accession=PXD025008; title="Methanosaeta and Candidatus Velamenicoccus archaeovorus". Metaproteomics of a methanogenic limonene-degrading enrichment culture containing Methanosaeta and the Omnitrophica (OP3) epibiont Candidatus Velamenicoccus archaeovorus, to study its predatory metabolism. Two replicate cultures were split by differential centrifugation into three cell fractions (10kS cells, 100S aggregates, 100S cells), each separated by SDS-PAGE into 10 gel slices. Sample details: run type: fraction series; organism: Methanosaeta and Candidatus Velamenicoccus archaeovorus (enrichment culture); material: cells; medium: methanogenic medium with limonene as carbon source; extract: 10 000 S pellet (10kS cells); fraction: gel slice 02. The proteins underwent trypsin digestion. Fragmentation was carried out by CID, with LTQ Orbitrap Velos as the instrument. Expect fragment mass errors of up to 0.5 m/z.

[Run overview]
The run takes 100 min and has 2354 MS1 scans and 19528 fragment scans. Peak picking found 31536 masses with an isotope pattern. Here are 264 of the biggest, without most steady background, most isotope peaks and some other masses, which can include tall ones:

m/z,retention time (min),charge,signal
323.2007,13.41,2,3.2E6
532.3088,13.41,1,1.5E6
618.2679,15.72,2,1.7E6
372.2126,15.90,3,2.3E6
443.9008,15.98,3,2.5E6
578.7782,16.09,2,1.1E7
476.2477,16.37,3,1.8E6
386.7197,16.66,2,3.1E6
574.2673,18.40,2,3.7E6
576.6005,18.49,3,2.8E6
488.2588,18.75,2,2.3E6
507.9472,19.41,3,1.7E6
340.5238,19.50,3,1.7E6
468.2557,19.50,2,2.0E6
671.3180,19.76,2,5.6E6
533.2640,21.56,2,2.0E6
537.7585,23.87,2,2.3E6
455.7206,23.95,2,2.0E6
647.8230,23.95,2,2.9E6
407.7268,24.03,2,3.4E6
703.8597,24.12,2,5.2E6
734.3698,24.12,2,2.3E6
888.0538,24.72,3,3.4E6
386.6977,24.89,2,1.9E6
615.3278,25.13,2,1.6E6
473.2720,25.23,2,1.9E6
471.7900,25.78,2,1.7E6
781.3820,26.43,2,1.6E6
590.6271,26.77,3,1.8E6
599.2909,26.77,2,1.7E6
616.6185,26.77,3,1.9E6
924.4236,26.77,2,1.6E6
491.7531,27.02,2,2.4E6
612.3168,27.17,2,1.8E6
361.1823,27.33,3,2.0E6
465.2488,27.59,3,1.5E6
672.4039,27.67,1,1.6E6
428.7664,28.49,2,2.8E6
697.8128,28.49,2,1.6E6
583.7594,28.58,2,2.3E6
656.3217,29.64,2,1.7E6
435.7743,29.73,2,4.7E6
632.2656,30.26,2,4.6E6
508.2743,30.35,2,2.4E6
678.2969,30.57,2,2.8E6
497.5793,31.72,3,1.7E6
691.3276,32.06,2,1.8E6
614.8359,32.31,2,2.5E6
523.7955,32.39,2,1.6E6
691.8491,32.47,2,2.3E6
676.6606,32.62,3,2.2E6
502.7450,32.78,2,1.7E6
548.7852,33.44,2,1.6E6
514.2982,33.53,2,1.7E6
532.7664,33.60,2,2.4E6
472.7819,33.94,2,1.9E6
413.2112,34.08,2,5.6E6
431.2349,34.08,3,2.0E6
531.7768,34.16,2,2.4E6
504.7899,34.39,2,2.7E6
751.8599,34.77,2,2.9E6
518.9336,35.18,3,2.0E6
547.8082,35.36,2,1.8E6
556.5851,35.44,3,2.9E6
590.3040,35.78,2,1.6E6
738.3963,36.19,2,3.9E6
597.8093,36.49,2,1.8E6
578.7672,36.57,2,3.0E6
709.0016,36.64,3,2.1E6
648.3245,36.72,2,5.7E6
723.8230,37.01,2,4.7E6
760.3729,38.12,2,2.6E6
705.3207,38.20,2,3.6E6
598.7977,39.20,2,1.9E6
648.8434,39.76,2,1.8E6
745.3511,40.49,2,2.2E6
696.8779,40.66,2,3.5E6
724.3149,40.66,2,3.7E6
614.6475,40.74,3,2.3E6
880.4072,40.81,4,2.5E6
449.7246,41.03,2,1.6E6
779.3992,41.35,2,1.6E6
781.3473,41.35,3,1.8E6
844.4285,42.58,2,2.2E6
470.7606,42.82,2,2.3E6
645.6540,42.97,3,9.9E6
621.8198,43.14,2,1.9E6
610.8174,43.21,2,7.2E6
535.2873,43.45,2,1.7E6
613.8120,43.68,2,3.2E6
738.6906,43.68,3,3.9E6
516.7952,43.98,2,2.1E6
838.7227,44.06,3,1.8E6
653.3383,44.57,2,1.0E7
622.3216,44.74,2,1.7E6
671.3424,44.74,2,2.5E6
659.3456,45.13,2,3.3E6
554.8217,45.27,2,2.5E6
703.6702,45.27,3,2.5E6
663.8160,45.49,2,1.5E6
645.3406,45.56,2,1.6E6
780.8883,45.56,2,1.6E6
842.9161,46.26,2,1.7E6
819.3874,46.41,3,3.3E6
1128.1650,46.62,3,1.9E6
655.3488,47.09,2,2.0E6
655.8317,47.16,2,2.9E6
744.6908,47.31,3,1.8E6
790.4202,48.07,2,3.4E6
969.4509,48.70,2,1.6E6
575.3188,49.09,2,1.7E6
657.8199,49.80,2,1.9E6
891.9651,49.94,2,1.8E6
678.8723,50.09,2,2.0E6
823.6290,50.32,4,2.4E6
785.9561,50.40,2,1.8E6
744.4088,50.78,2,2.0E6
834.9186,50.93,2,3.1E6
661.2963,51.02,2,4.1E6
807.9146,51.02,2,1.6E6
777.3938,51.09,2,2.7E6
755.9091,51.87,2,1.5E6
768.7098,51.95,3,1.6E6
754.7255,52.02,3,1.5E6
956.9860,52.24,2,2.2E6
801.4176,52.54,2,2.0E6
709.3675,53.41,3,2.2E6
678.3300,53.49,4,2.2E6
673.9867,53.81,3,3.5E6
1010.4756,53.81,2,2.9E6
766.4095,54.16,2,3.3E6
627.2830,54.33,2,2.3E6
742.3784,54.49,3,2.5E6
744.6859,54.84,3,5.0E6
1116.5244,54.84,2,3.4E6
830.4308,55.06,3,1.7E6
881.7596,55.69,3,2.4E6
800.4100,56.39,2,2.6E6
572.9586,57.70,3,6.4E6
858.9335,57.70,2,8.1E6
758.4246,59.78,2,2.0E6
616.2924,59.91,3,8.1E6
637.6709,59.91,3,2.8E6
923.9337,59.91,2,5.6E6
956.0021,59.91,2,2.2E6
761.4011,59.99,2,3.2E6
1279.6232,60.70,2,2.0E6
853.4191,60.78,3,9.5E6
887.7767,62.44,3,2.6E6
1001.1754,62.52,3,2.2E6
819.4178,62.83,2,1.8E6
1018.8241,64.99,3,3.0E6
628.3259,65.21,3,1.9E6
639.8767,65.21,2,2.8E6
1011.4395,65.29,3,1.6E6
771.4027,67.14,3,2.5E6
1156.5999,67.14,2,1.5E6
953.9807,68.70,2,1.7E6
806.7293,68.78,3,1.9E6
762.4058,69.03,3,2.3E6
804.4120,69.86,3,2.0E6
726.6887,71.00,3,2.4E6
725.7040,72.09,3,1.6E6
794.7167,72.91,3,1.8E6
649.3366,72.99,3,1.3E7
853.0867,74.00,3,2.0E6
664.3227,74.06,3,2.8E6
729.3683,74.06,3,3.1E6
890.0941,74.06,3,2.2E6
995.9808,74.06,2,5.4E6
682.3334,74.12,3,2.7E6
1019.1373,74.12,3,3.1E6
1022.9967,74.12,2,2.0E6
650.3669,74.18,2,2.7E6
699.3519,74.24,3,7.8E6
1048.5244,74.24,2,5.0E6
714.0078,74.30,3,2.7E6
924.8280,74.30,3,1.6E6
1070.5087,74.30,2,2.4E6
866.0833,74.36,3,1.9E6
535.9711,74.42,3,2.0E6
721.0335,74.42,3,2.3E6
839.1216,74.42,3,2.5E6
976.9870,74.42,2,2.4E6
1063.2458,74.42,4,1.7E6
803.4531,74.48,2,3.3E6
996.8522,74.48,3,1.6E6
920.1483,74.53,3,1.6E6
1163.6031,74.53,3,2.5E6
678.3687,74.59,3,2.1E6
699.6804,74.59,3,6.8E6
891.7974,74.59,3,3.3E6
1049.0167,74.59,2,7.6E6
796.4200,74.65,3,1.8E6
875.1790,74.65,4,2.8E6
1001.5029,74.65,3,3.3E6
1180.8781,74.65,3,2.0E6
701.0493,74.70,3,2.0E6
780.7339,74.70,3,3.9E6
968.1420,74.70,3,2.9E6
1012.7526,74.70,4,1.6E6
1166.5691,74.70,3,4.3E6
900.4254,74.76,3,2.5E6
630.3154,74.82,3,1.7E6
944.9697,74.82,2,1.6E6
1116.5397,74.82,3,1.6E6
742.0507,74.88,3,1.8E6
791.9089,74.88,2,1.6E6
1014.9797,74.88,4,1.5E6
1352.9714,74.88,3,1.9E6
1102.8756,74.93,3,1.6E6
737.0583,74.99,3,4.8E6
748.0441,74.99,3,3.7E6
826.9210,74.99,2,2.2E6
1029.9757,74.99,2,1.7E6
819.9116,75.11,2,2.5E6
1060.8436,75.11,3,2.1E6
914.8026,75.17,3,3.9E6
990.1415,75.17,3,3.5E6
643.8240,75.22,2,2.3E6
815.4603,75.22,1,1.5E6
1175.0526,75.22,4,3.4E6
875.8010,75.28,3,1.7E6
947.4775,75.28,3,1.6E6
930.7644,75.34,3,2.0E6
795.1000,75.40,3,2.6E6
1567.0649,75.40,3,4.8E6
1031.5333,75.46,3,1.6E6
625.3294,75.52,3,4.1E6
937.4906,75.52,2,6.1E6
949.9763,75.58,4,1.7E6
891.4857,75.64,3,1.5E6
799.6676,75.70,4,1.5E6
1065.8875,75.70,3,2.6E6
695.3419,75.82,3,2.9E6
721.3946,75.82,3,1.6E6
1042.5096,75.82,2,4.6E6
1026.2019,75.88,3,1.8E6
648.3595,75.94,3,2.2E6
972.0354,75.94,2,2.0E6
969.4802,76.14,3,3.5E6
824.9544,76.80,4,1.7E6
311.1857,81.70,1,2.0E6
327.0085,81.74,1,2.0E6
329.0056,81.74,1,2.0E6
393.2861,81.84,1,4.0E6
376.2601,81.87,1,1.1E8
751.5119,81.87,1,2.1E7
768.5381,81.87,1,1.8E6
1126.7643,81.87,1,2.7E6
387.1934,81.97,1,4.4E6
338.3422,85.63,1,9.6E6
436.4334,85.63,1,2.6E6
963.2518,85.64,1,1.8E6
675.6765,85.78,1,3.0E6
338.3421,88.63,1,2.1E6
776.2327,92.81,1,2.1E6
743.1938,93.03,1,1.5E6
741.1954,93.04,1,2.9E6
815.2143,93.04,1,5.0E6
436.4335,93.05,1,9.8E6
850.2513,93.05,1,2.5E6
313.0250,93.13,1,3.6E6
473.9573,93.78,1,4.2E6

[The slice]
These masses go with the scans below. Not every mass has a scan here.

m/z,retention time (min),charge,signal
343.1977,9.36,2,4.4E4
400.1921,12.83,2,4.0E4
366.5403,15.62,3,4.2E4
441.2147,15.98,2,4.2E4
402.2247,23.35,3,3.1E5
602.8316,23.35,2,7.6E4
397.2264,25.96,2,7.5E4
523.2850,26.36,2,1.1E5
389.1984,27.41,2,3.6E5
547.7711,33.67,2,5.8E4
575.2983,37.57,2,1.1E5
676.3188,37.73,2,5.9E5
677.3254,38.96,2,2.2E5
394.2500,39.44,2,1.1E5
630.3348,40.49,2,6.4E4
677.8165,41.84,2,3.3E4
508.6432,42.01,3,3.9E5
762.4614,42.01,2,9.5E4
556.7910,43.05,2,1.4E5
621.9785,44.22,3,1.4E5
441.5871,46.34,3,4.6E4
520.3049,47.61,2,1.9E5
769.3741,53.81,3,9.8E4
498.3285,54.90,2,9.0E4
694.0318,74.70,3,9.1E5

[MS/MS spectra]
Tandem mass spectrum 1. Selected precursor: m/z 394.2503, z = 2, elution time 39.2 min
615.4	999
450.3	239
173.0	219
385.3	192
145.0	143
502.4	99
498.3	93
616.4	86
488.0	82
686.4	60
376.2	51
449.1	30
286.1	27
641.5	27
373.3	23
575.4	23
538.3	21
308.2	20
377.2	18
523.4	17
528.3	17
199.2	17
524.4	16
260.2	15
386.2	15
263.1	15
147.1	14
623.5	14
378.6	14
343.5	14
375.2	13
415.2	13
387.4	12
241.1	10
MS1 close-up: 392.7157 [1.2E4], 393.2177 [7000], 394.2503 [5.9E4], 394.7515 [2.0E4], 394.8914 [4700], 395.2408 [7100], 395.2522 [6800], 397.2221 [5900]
What each peak is: 373.3 -> y3 +LLK | 502.4 -> y4 +E | 615.4 -> y5 +L | 686.4 -> y6 +A | 173.0 -> b2 +TA | 286.1 -> b3 +L | 415.2 -> b4 +E | 641.5 -> b6 +LL | 145.0 -> a2 | 385.3 -> precursor-H2O(2+) | 616.4 -> y5 13C
First choice: TALELLK
Reliability: 99%

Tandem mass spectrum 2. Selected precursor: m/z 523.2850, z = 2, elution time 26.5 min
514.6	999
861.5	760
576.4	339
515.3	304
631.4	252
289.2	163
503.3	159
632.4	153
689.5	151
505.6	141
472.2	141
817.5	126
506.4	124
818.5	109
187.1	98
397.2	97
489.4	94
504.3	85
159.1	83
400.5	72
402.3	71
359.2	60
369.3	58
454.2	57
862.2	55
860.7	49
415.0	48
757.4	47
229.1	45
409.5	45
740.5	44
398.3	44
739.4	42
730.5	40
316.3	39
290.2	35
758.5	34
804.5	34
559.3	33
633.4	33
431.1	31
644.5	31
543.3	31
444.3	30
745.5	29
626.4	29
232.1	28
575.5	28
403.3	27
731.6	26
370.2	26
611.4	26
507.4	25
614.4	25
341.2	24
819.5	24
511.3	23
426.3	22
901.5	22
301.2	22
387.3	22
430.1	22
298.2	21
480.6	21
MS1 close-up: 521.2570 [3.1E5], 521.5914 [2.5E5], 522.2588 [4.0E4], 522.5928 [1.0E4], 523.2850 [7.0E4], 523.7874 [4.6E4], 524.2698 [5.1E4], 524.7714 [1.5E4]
What each peak is: 232.1 -> y2 +GR | 289.2 -> y3 +G | 402.3 -> y4 +I | 503.3 -> y5 +T | 631.4 -> y6 +Q | 730.5 -> y7 +V | 817.5 -> y8 +S | 229.1 -> b2 +LD | 543.3 -> b5 +SVQ | 644.5 -> b6 +T | 757.4 -> b7 +I | 614.4 -> y6-NH3 | 298.2 -> b3-H2O | 397.2 -> b4-H2O | 626.4 -> b6-H2O | 739.4 -> b7-H2O | 740.5 -> b7-NH3 | 387.3 -> a4 | 514.6 -> precursor-H2O(2+) | 403.3 -> y4 13C
First choice: LDSVQTIGGR
Reliability: 99%

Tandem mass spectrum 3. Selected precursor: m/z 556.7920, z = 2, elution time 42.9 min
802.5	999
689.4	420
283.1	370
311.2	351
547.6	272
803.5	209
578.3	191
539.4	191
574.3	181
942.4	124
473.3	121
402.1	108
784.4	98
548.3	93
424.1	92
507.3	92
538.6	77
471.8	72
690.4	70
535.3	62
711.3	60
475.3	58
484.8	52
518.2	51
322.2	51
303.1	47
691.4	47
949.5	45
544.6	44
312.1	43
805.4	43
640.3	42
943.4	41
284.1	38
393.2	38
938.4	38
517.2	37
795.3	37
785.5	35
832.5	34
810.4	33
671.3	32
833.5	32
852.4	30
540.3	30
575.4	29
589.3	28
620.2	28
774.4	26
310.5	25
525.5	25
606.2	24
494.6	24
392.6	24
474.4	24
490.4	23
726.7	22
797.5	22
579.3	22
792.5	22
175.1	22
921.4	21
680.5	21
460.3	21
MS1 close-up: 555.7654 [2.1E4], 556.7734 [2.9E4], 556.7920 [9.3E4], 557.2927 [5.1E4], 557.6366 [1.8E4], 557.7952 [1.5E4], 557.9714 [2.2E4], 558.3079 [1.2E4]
What each peak is: 175.1 -> y1 +R | 303.1 -> y2 +Q | 473.3 -> y4 +AV | 574.3 -> y5 +T | 689.4 -> y6 +D | 802.5 -> y7 +L | 949.5 -> y8 +F | 311.2 -> b2 +YF | 424.1 -> b3 +L | 539.4 -> b4 +D | 640.3 -> b5 +T | 711.3 -> b6 +A | 810.4 -> b7 +V | 938.4 -> b8 +Q | 671.3 -> y6-H2O | 784.4 -> y7-H2O | 792.5 -> b7-H2O | 921.4 -> b8-NH3 | 283.1 -> a2 | 402.1 -> y3 or y7(2+) | 547.6 -> precursor-H2O(2+) | 474.4 -> y4 13C | 540.3 -> b4 13C | 575.4 -> y5 13C | 690.4 -> y6 13C | 803.5 -> y7 13C
First choice: YFLDTAVQR
Reliability: 99%

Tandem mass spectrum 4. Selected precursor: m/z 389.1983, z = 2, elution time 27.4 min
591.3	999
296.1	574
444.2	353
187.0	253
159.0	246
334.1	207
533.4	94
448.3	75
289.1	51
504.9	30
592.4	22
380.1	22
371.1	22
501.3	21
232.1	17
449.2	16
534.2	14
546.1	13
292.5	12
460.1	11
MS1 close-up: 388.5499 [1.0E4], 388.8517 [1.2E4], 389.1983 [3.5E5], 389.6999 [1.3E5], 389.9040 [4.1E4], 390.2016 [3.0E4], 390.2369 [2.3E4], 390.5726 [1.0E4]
What each peak is: 232.1 -> y2 +GR | 444.2 -> y4 +PD | 591.3 -> y5 +F | 296.1 -> y5(2+) | 187.0 -> b2 +SV | 334.1 -> b3 +F | 159.0 -> a2 | 592.4 -> y5 13C
First choice: SVFPDGR
Reliability: 95%

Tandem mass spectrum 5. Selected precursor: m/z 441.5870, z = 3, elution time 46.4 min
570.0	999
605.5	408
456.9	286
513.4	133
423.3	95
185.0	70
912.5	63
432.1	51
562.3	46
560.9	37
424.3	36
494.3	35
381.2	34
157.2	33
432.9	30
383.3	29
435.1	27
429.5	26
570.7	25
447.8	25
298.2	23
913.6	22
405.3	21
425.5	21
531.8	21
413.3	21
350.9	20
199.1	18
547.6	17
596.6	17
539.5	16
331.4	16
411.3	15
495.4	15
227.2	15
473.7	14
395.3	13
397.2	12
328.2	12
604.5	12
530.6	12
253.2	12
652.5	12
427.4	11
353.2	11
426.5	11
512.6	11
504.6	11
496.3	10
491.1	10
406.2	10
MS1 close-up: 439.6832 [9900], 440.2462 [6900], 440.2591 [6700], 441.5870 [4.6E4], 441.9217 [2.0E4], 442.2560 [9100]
What each peak is: 350.9 -> y6(2+) | 912.5 -> y8 +PD | 456.9 -> y8(2+) | 513.4 -> y9(2+) +I | 570.0 -> y10(2+) +L | 605.5 -> y11(2+) +A | 185.0 -> b2 +IA | 447.8 -> y8-H2O(2+) | 560.9 -> y10-H2O(2+) | 157.2 -> a2 | 383.3 -> a4 | 913.6 -> y8 13C
First choice: IALIPDHFTPAK
Reliability: 95%

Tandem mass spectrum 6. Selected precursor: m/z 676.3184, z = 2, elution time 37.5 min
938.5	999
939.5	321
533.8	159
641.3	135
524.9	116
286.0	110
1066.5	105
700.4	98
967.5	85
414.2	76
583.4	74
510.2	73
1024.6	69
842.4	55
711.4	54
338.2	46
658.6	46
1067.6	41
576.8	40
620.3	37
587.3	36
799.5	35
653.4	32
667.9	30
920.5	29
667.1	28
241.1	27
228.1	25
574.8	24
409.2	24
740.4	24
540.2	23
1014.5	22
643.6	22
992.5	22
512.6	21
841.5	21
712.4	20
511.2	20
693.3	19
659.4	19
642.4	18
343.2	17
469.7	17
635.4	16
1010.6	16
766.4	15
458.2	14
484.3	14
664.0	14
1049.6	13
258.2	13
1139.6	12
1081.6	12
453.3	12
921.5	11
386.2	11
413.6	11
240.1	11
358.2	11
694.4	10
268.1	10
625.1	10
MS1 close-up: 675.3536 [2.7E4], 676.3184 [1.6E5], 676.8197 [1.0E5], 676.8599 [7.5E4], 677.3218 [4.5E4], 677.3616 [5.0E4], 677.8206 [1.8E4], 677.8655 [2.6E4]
What each peak is: no assignments
First choice: unassigned

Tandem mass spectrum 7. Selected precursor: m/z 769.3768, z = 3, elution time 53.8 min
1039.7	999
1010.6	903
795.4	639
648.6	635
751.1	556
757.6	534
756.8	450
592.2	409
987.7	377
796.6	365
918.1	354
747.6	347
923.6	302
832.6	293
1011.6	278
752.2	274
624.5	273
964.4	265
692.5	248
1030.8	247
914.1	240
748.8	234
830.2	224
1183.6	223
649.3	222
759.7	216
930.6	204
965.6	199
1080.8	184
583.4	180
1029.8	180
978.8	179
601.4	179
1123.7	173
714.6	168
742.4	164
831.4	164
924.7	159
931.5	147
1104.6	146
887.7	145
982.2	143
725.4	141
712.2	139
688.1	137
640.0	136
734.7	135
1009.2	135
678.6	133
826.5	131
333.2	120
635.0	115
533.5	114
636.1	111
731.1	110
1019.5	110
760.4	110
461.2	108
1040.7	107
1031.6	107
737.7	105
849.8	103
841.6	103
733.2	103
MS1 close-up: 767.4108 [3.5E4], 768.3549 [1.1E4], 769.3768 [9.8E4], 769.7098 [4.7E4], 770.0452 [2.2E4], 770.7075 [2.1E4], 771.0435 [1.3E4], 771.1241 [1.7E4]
What each peak is: no assignments
First choice: no reliable match

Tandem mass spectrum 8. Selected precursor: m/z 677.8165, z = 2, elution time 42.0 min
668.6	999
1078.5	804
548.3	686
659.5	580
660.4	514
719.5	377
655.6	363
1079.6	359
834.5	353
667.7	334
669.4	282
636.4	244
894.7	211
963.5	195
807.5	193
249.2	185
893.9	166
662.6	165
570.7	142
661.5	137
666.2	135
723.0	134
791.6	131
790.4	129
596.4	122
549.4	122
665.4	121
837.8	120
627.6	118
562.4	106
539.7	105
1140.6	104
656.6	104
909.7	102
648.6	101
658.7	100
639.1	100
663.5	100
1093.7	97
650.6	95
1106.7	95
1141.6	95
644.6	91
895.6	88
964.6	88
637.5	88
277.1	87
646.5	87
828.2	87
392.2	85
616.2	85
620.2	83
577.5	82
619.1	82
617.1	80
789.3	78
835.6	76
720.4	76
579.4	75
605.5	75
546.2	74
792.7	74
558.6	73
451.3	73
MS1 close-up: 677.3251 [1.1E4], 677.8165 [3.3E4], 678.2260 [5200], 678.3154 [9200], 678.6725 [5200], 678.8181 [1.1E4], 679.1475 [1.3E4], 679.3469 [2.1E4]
What each peak is: 451.3 -> y3 +YLR | 548.3 -> y4 +P | 719.5 -> y6 +GN | 834.5 -> y7 +N[Deamidated] | 963.5 -> y8 +E | 1078.5 -> y9 +D | 596.4 -> y10(2+) +L | 277.1 -> b2 +YL | 392.2 -> b3 +D | 636.4 -> b5 +EN[Deamidated] | 807.5 -> b7 +GN | 789.3 -> b7-H2O | 790.4 -> b7-NH3 | 249.2 -> a2 | 668.6 -> precursor-H2O(2+) | 549.4 -> y4 13C | 637.5 -> b5 13C | 720.4 -> y6 13C | 835.6 -> y7 13C | 964.6 -> y8 13C | 1079.6 -> y9 13C
First choice: YLDEN[Deamidated]GNPYLR
Reliability: 99%

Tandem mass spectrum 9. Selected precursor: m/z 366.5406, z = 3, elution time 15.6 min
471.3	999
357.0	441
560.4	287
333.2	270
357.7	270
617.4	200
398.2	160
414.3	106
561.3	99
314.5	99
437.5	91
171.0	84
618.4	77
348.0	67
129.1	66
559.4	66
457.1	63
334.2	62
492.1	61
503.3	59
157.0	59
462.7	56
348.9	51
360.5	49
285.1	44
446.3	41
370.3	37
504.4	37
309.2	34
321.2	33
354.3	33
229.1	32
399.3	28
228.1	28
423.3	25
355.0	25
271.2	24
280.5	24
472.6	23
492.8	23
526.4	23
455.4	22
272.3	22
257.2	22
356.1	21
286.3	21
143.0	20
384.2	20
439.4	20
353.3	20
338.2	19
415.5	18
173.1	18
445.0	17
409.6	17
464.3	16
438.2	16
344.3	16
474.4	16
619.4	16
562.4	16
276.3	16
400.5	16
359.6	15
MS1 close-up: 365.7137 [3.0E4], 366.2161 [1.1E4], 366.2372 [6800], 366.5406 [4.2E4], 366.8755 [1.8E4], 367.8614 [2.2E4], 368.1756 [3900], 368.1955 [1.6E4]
What each peak is: no assignments
First choice: none found

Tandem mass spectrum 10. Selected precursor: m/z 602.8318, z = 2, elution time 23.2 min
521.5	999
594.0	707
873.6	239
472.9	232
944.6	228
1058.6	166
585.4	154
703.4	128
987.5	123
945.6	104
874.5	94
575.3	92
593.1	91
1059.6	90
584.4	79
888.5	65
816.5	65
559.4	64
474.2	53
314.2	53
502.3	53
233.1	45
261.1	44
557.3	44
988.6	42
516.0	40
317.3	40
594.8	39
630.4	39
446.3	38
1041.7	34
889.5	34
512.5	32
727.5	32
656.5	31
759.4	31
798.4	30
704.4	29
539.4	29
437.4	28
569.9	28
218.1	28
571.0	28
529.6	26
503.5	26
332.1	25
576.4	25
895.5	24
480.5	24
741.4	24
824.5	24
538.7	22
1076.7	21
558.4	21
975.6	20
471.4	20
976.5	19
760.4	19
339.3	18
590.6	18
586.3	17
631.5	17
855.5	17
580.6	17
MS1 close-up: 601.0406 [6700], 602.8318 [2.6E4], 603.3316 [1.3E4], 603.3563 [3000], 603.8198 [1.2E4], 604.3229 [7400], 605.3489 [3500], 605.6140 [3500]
What each peak is: 218.1 -> y2 +AK | 317.3 -> y3 +V | 446.3 -> y4 +E | 575.3 -> y5 +E | 703.4 -> y6 +K | 816.5 -> y7 +L | 873.6 -> y8 +G | 437.4 -> y8(2+) | 944.6 -> y9 +A | 472.9 -> y9(2+) | 1041.7 -> y10 +P | 521.5 -> y10(2+) | 261.1 -> b2 +YP | 332.1 -> b3 +A | 502.3 -> b5 +GL | 630.4 -> b6 +K | 759.4 -> b7 +E | 888.5 -> b8 +E | 987.5 -> b9 +V | 1058.6 -> b10 +A | 557.3 -> y5-H2O | 798.4 -> y7-H2O | 855.5 -> y8-H2O | 314.2 -> b3-H2O | 741.4 -> b7-H2O | 233.1 -> a2 | 594.0 -> precursor-H2O(2+) | 558.4 -> y5-H2O 13C | 576.4 -> y5 13C | 631.5 -> b6 13C | 704.4 -> y6 13C | 760.4 -> b7 13C | 874.5 -> y8 13C | 889.5 -> b8 13C | 945.6 -> y9 13C | 988.6 -> b9 13C | 1059.6 -> b10 13C
First choice: YPAGLKEEVAK
Reliability: 99%

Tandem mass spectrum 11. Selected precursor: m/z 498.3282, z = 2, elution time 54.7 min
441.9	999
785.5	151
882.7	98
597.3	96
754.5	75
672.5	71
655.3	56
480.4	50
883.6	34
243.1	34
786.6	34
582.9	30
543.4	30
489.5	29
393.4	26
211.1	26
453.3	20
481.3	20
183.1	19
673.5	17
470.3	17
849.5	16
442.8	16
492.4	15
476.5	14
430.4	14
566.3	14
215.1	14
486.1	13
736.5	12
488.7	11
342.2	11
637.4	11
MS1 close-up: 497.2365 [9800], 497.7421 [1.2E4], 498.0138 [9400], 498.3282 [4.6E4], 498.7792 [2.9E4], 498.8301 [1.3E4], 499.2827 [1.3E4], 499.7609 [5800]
What each peak is: 543.4 -> y5 | 672.5 -> y6 +E | 785.5 -> y7 +L | 393.4 -> y7(2+) | 882.7 -> y8 +P | 441.9 -> y8(2+) | 211.1 -> b2 +IP | 453.3 -> b4 +LE | 849.5 -> b8 | 489.5 -> precursor-H2O(2+) | 673.5 -> y6 13C | 786.6 -> y7 13C | 883.6 -> y8 13C
First choice: IPLEILAVK
Reliability: 99%

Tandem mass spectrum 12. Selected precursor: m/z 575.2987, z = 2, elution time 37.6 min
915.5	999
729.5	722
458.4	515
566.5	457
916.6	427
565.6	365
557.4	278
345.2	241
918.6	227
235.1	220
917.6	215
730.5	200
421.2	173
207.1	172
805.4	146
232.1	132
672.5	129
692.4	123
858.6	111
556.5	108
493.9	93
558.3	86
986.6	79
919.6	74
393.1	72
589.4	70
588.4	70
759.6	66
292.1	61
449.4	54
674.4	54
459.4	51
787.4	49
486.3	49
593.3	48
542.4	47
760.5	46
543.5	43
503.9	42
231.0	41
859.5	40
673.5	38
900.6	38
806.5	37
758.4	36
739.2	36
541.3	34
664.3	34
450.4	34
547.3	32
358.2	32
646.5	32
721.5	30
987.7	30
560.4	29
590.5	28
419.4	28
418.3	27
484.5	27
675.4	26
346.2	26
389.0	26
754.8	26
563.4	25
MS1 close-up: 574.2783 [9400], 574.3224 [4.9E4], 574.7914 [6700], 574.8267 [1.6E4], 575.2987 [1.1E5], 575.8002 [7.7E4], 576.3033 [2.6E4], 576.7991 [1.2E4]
What each peak is: 232.1 -> y2 +GR | 345.2 -> y3 +L | 458.4 -> y4 +I | 557.4 -> y5 +V | 672.5 -> y6 +D | 729.5 -> y7 +G | 858.6 -> y8 +E | 915.5 -> y9 +G | 986.6 -> y10 +A | 493.9 -> y10(2+) | 235.1 -> b2 +YA | 292.1 -> b3 +G | 421.2 -> b4 +E | 593.3 -> b6 +GD | 692.4 -> b7 +V | 805.4 -> b8 +I | 918.6 -> b9 +L | 674.4 -> b7-H2O | 787.4 -> b8-H2O | 900.6 -> b9-H2O | 207.1 -> a2 | 393.1 -> a4 | 566.5 -> precursor-H2O(2+) | 459.4 -> y4 13C | 558.3 -> y5 13C | 673.5 -> y6 13C | 675.4 -> b7-H2O 13C | 730.5 -> y7 13C | 806.5 -> b8 13C | 859.5 -> y8 13C | 916.6 -> y9 13C | 919.6 -> b9 13C | 987.7 -> y10 13C
First choice: YAGEGDVILGR
Reliability: 99%

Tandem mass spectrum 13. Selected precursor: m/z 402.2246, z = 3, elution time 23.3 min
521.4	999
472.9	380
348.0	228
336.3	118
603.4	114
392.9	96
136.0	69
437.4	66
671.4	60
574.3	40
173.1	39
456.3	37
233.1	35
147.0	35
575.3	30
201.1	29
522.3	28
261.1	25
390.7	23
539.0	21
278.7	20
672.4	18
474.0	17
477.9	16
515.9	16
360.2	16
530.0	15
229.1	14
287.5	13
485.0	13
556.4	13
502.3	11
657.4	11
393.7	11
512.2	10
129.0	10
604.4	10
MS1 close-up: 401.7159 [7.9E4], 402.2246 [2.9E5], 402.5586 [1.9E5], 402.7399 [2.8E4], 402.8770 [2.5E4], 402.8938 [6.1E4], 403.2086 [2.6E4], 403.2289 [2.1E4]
Same neutral mass as scan 10, in a different charge state and at about the same time. Recurring here: that scan's b2, y8(2+), y9(2+) and y10(2+).
What each peak is: 147.0 -> y1 +K | 437.4 -> y8(2+) | 472.9 -> y9(2+) +A | 521.4 -> y10(2+) +P | 348.0 -> y10(3+) | 261.1 -> b2 +YP | 201.1 -> y2-NH3 | 233.1 -> a2
First choice: YPAGLKEEVAK
Reliability: 99%

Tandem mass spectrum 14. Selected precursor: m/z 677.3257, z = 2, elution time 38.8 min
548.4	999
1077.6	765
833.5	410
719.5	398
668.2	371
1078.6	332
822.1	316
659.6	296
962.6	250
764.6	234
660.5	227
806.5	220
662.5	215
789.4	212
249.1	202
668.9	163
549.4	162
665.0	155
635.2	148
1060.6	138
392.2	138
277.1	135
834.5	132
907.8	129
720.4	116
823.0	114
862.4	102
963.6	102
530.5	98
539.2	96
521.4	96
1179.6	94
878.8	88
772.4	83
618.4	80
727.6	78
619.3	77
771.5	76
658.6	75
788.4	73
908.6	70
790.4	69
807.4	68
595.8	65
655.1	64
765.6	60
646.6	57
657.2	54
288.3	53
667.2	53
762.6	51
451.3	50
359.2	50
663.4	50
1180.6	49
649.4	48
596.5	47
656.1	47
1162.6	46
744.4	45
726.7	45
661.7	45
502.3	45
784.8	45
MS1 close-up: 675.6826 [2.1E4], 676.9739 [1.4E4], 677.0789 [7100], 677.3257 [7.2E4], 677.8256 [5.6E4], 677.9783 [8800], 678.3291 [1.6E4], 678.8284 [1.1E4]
Relative to scan 8, this peptide measures about 0.98 Da lighter. Recurring here: that scan's b2, b3, y3, y4 and y6.
What each peak is: 288.3 -> y2 +LR | 451.3 -> y3 +Y | 548.4 -> y4 +P | 662.5 -> y5 +N | 719.5 -> y6 +G | 833.5 -> y7 +N | 962.6 -> y8 +E | 1077.6 -> y9 +D | 277.1 -> b2 +YL | 392.2 -> b3 +D | 521.4 -> b4 +E | 635.2 -> b5 +N | 806.5 -> b7 +GN | 1179.6 -> b10 +PYL | 1060.6 -> y9-NH3 | 618.4 -> b5-NH3 | 788.4 -> b7-H2O | 789.4 -> b7-NH3 | 1162.6 -> b10-NH3 | 249.1 -> a2 | 530.5 -> y9-H2O(2+) or y4-H2O | 668.2 -> precursor-H2O(2+) | 549.4 -> y4 13C | 663.4 -> y5 13C | 720.4 -> y6 13C | 790.4 -> b7-NH3 13C | 807.4 -> b7 13C | 834.5 -> y7 13C | 963.6 -> y8 13C | 1078.6 -> y9 13C | 1180.6 -> b10 13C
First choice: YLDENGNPYLR
Reliability: 99%

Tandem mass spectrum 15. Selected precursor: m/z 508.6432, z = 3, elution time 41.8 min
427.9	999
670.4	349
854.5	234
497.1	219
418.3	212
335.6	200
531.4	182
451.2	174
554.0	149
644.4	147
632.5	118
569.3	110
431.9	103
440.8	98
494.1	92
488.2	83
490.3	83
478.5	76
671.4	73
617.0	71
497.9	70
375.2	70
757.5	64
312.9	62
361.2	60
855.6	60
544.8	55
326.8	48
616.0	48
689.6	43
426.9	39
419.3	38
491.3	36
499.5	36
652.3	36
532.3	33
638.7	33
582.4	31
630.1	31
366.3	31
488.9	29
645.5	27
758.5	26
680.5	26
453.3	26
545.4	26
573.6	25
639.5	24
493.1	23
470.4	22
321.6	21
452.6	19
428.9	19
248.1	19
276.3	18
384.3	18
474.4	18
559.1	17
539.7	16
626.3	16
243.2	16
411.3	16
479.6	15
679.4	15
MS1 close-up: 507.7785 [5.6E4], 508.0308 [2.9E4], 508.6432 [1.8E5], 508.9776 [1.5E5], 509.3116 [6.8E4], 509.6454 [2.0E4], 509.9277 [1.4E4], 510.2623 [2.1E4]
What each peak is: 361.2 -> y3 +ITK | 418.3 -> y4 +G | 531.4 -> y5 +L | 644.4 -> y6 +L | 757.5 -> y7 +L | 854.5 -> y8 +P | 427.9 -> y8(2+) | 478.5 -> y9(2+) +T | 243.2 -> b3 +GGK | 411.3 -> b5 +PA | 569.3 -> b7 +SA | 670.4 -> b8 +T | 335.6 -> b8(2+) | 440.8 -> b10(2+) +PL | 554.0 -> b12(2+) +LL | 582.4 -> b13(2+) +G | 689.6 -> b15(2+) +IT | 632.5 -> y13-H2O(2+) | 652.3 -> b8-H2O | 431.9 -> b10-H2O(2+) | 488.2 -> b11-H2O(2+) | 419.3 -> y4 13C | 532.3 -> y5 13C | 645.5 -> y6 13C | 671.4 -> b8 13C | 758.5 -> y7 13C | 855.6 -> y8 13C
First choice: GGKPASATPLLLGITK
Reliability: 99%

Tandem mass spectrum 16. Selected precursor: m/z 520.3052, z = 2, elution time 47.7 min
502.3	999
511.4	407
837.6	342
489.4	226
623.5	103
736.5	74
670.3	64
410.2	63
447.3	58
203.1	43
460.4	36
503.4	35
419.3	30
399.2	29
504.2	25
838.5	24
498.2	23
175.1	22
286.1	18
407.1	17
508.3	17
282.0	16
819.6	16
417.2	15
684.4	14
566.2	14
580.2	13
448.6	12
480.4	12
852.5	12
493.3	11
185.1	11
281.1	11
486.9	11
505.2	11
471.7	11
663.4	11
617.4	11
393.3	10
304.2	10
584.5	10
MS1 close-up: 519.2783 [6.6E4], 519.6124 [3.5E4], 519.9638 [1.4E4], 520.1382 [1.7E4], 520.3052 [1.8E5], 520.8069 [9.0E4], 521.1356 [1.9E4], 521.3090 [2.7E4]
What each peak is: 460.4 -> y4 | 623.5 -> y5 +Y | 736.5 -> y6 +L | 837.6 -> y7 +T | 419.3 -> y7(2+) | 203.1 -> b2 +TT | 410.2 -> y7-H2O(2+) | 399.2 -> b4-H2O | 175.1 -> a2 | 511.4 -> precursor-H2O(2+) | 838.5 -> y7 13C
First choice: TTTLYSILK
Reliability: 99%

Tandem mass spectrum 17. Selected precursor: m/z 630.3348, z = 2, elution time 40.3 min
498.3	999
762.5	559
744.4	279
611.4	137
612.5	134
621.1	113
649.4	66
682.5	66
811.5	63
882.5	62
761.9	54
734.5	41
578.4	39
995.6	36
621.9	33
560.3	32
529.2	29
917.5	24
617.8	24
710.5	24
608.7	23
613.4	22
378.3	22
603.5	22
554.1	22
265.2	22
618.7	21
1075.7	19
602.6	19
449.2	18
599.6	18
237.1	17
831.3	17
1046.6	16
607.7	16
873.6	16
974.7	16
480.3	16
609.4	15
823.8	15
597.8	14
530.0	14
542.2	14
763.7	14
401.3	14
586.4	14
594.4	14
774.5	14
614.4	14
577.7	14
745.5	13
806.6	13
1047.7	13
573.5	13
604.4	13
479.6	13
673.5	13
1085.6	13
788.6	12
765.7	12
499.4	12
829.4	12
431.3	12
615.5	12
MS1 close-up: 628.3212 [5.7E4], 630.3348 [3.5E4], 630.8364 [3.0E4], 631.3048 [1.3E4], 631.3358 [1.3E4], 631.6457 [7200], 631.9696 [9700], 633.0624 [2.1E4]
What each peak is: 498.3 -> y4 | 611.4 -> y5 +L | 682.5 -> y6 +A | 811.5 -> y7 +E | 882.5 -> y8 +A | 995.6 -> y9 +L | 265.2 -> b2 +TY | 378.3 -> b3 +L | 578.4 -> b5 +AE | 649.4 -> b6 +A | 762.5 -> b7 +L | 560.3 -> b5-H2O | 744.4 -> b7-H2O | 734.5 -> a7 | 621.1 -> precursor-H2O(2+) | 499.4 -> y4 13C | 745.5 -> b7-H2O 13C | 763.7 -> b7 13C
First choice: TYLAEALPPER
Reliability: 99%

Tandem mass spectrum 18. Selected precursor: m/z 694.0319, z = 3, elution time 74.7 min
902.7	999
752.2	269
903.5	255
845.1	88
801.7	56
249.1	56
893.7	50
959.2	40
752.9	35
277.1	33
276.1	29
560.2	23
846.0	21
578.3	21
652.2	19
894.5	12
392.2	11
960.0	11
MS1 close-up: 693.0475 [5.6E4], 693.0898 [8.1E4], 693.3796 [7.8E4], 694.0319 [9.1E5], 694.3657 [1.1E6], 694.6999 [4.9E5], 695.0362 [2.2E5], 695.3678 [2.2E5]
What each peak is: 276.1 -> y2 +TR | 752.2 -> y13(2+) | 801.7 -> y14(2+) +V | 845.1 -> y15(2+) +S | 902.7 -> y16(2+) +D | 959.2 -> y17(2+) +I | 277.1 -> b2 +YI | 392.2 -> b3 +D | 578.3 -> b5 +SV | 560.2 -> b5-H2O | 249.1 -> a2
First choice: YIDSVISEILEGKEIDTR
Reliability: 90%

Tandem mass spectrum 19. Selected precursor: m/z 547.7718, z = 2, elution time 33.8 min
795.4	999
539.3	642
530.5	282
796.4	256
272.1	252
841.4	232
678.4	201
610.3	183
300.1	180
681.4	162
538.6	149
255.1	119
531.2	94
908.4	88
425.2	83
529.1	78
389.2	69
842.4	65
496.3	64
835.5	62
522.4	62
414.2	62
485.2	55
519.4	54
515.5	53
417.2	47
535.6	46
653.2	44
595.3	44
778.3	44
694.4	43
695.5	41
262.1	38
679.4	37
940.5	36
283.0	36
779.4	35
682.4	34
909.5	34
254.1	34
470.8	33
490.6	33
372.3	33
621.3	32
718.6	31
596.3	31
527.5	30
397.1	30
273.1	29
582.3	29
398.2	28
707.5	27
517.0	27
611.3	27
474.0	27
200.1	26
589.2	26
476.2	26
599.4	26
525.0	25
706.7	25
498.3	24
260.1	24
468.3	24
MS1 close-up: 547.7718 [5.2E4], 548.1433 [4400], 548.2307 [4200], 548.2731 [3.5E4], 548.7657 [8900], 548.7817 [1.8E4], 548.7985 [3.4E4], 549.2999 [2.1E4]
What each peak is: 262.1 -> y2 +SR | 425.2 -> y3 +Y | 496.3 -> y4 +A | 610.3 -> y5 +N | 681.4 -> y6 +A | 795.4 -> y7 +N | 908.4 -> y8 +L | 300.1 -> b2 +WL | 414.2 -> b3 +N | 485.2 -> b4 +A | 599.4 -> b5 +N | 778.3 -> y7-NH3 | 397.1 -> b3-NH3 | 468.3 -> b4-NH3 | 582.3 -> b5-NH3 | 653.2 -> b6-NH3 | 272.1 -> a2 | 538.6 -> precursor-H2O(2+) | 611.3 -> y5 13C | 682.4 -> y6 13C | 796.4 -> y7 13C | 909.5 -> y8 13C
First choice: WLNANAYSR
Reliability: 99%

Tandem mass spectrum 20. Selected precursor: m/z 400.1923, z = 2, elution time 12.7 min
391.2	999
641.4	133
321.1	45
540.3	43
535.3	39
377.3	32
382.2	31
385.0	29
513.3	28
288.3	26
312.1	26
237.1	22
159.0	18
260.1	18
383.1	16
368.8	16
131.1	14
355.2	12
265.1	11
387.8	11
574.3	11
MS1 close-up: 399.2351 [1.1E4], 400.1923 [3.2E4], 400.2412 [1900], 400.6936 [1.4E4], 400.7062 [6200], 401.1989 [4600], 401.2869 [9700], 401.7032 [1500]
What each peak is: 377.3 -> y3 +MAR | 540.3 -> y4 +Y | 641.4 -> y5 +T | 321.1 -> y5(2+) | 312.1 -> y5-H2O(2+) | 391.2 -> precursor-H2O(2+)
First choice: SATYMAR
Reliability: 60%

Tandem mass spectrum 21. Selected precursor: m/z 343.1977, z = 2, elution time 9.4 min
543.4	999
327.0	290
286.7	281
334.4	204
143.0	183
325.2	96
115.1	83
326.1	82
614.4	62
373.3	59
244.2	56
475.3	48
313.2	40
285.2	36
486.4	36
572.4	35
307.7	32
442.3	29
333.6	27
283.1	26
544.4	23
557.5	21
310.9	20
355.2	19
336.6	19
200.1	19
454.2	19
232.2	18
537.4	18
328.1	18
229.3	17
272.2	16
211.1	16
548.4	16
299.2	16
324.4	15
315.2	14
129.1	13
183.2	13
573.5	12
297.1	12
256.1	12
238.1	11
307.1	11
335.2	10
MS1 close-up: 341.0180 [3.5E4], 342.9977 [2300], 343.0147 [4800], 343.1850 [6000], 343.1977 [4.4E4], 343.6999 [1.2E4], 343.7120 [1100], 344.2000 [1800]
What each peak is: 244.2 -> y2 +PK | 373.3 -> y3 +E | 486.4 -> y4 +I | 543.4 -> y5 +G | 614.4 -> y6 +A | 307.7 -> y6(2+) | 143.0 -> b2 +AA | 313.2 -> b4 +GI | 442.3 -> b5 +E | 115.1 -> a2 | 285.2 -> a4 | 334.4 -> precursor-H2O(2+) | 544.4 -> y5 13C
First choice: AAGIEPK
Reliability: 99%

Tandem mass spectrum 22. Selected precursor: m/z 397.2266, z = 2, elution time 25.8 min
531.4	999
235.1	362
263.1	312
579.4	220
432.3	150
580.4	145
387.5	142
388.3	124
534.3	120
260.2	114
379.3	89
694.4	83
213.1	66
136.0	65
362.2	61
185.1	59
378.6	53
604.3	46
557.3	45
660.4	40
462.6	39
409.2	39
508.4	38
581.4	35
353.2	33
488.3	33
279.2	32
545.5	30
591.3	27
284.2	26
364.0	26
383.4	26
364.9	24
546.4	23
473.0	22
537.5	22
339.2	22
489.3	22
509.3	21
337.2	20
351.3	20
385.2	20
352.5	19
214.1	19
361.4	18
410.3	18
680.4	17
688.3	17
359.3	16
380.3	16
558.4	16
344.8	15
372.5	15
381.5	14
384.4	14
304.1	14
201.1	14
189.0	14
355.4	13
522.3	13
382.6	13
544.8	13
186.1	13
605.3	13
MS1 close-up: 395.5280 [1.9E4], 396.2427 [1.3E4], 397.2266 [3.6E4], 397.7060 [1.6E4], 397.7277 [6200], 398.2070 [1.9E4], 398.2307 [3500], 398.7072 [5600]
What each peak is: 260.2 -> y2 +LK | 432.3 -> y4 +GD | 531.4 -> y5 +V | 694.4 -> y6 +Y | 263.1 -> b2 +VY | 362.2 -> b3 +V | 534.3 -> b5 +GD | 235.1 -> a2 | 136.0 -> imm Y
First choice: VYVGDLK
Reliability: 90%

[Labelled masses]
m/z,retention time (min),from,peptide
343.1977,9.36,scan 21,AAGIEPK
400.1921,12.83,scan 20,SATYMAR (uncertain)
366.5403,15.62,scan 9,not assigned
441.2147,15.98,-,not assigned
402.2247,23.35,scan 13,YPAGLKEEVAK
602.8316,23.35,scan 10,YPAGLKEEVAK
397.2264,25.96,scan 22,VYVGDLK
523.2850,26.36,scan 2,LDSVQTIGGR
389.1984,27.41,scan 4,SVFPDGR
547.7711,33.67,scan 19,WLNANAYSR
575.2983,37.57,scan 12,YAGEGDVILGR
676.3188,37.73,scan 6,not assigned
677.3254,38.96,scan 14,YLDENGNPYLR
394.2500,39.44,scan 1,TALELLK
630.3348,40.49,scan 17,TYLAEALPPER
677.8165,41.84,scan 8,YLDEN[Deamidated]GNPYLR
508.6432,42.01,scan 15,GGKPASATPLLLGITK
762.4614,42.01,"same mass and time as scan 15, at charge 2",GGKPASATPLLLGITK
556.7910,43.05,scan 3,YFLDTAVQR
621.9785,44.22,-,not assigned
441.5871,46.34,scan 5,IALIPDHFTPAK
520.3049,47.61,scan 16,TTTLYSILK
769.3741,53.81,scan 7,not assigned
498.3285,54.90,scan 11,IPLEILAVK
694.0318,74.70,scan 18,YIDSVISEILEGKEIDTR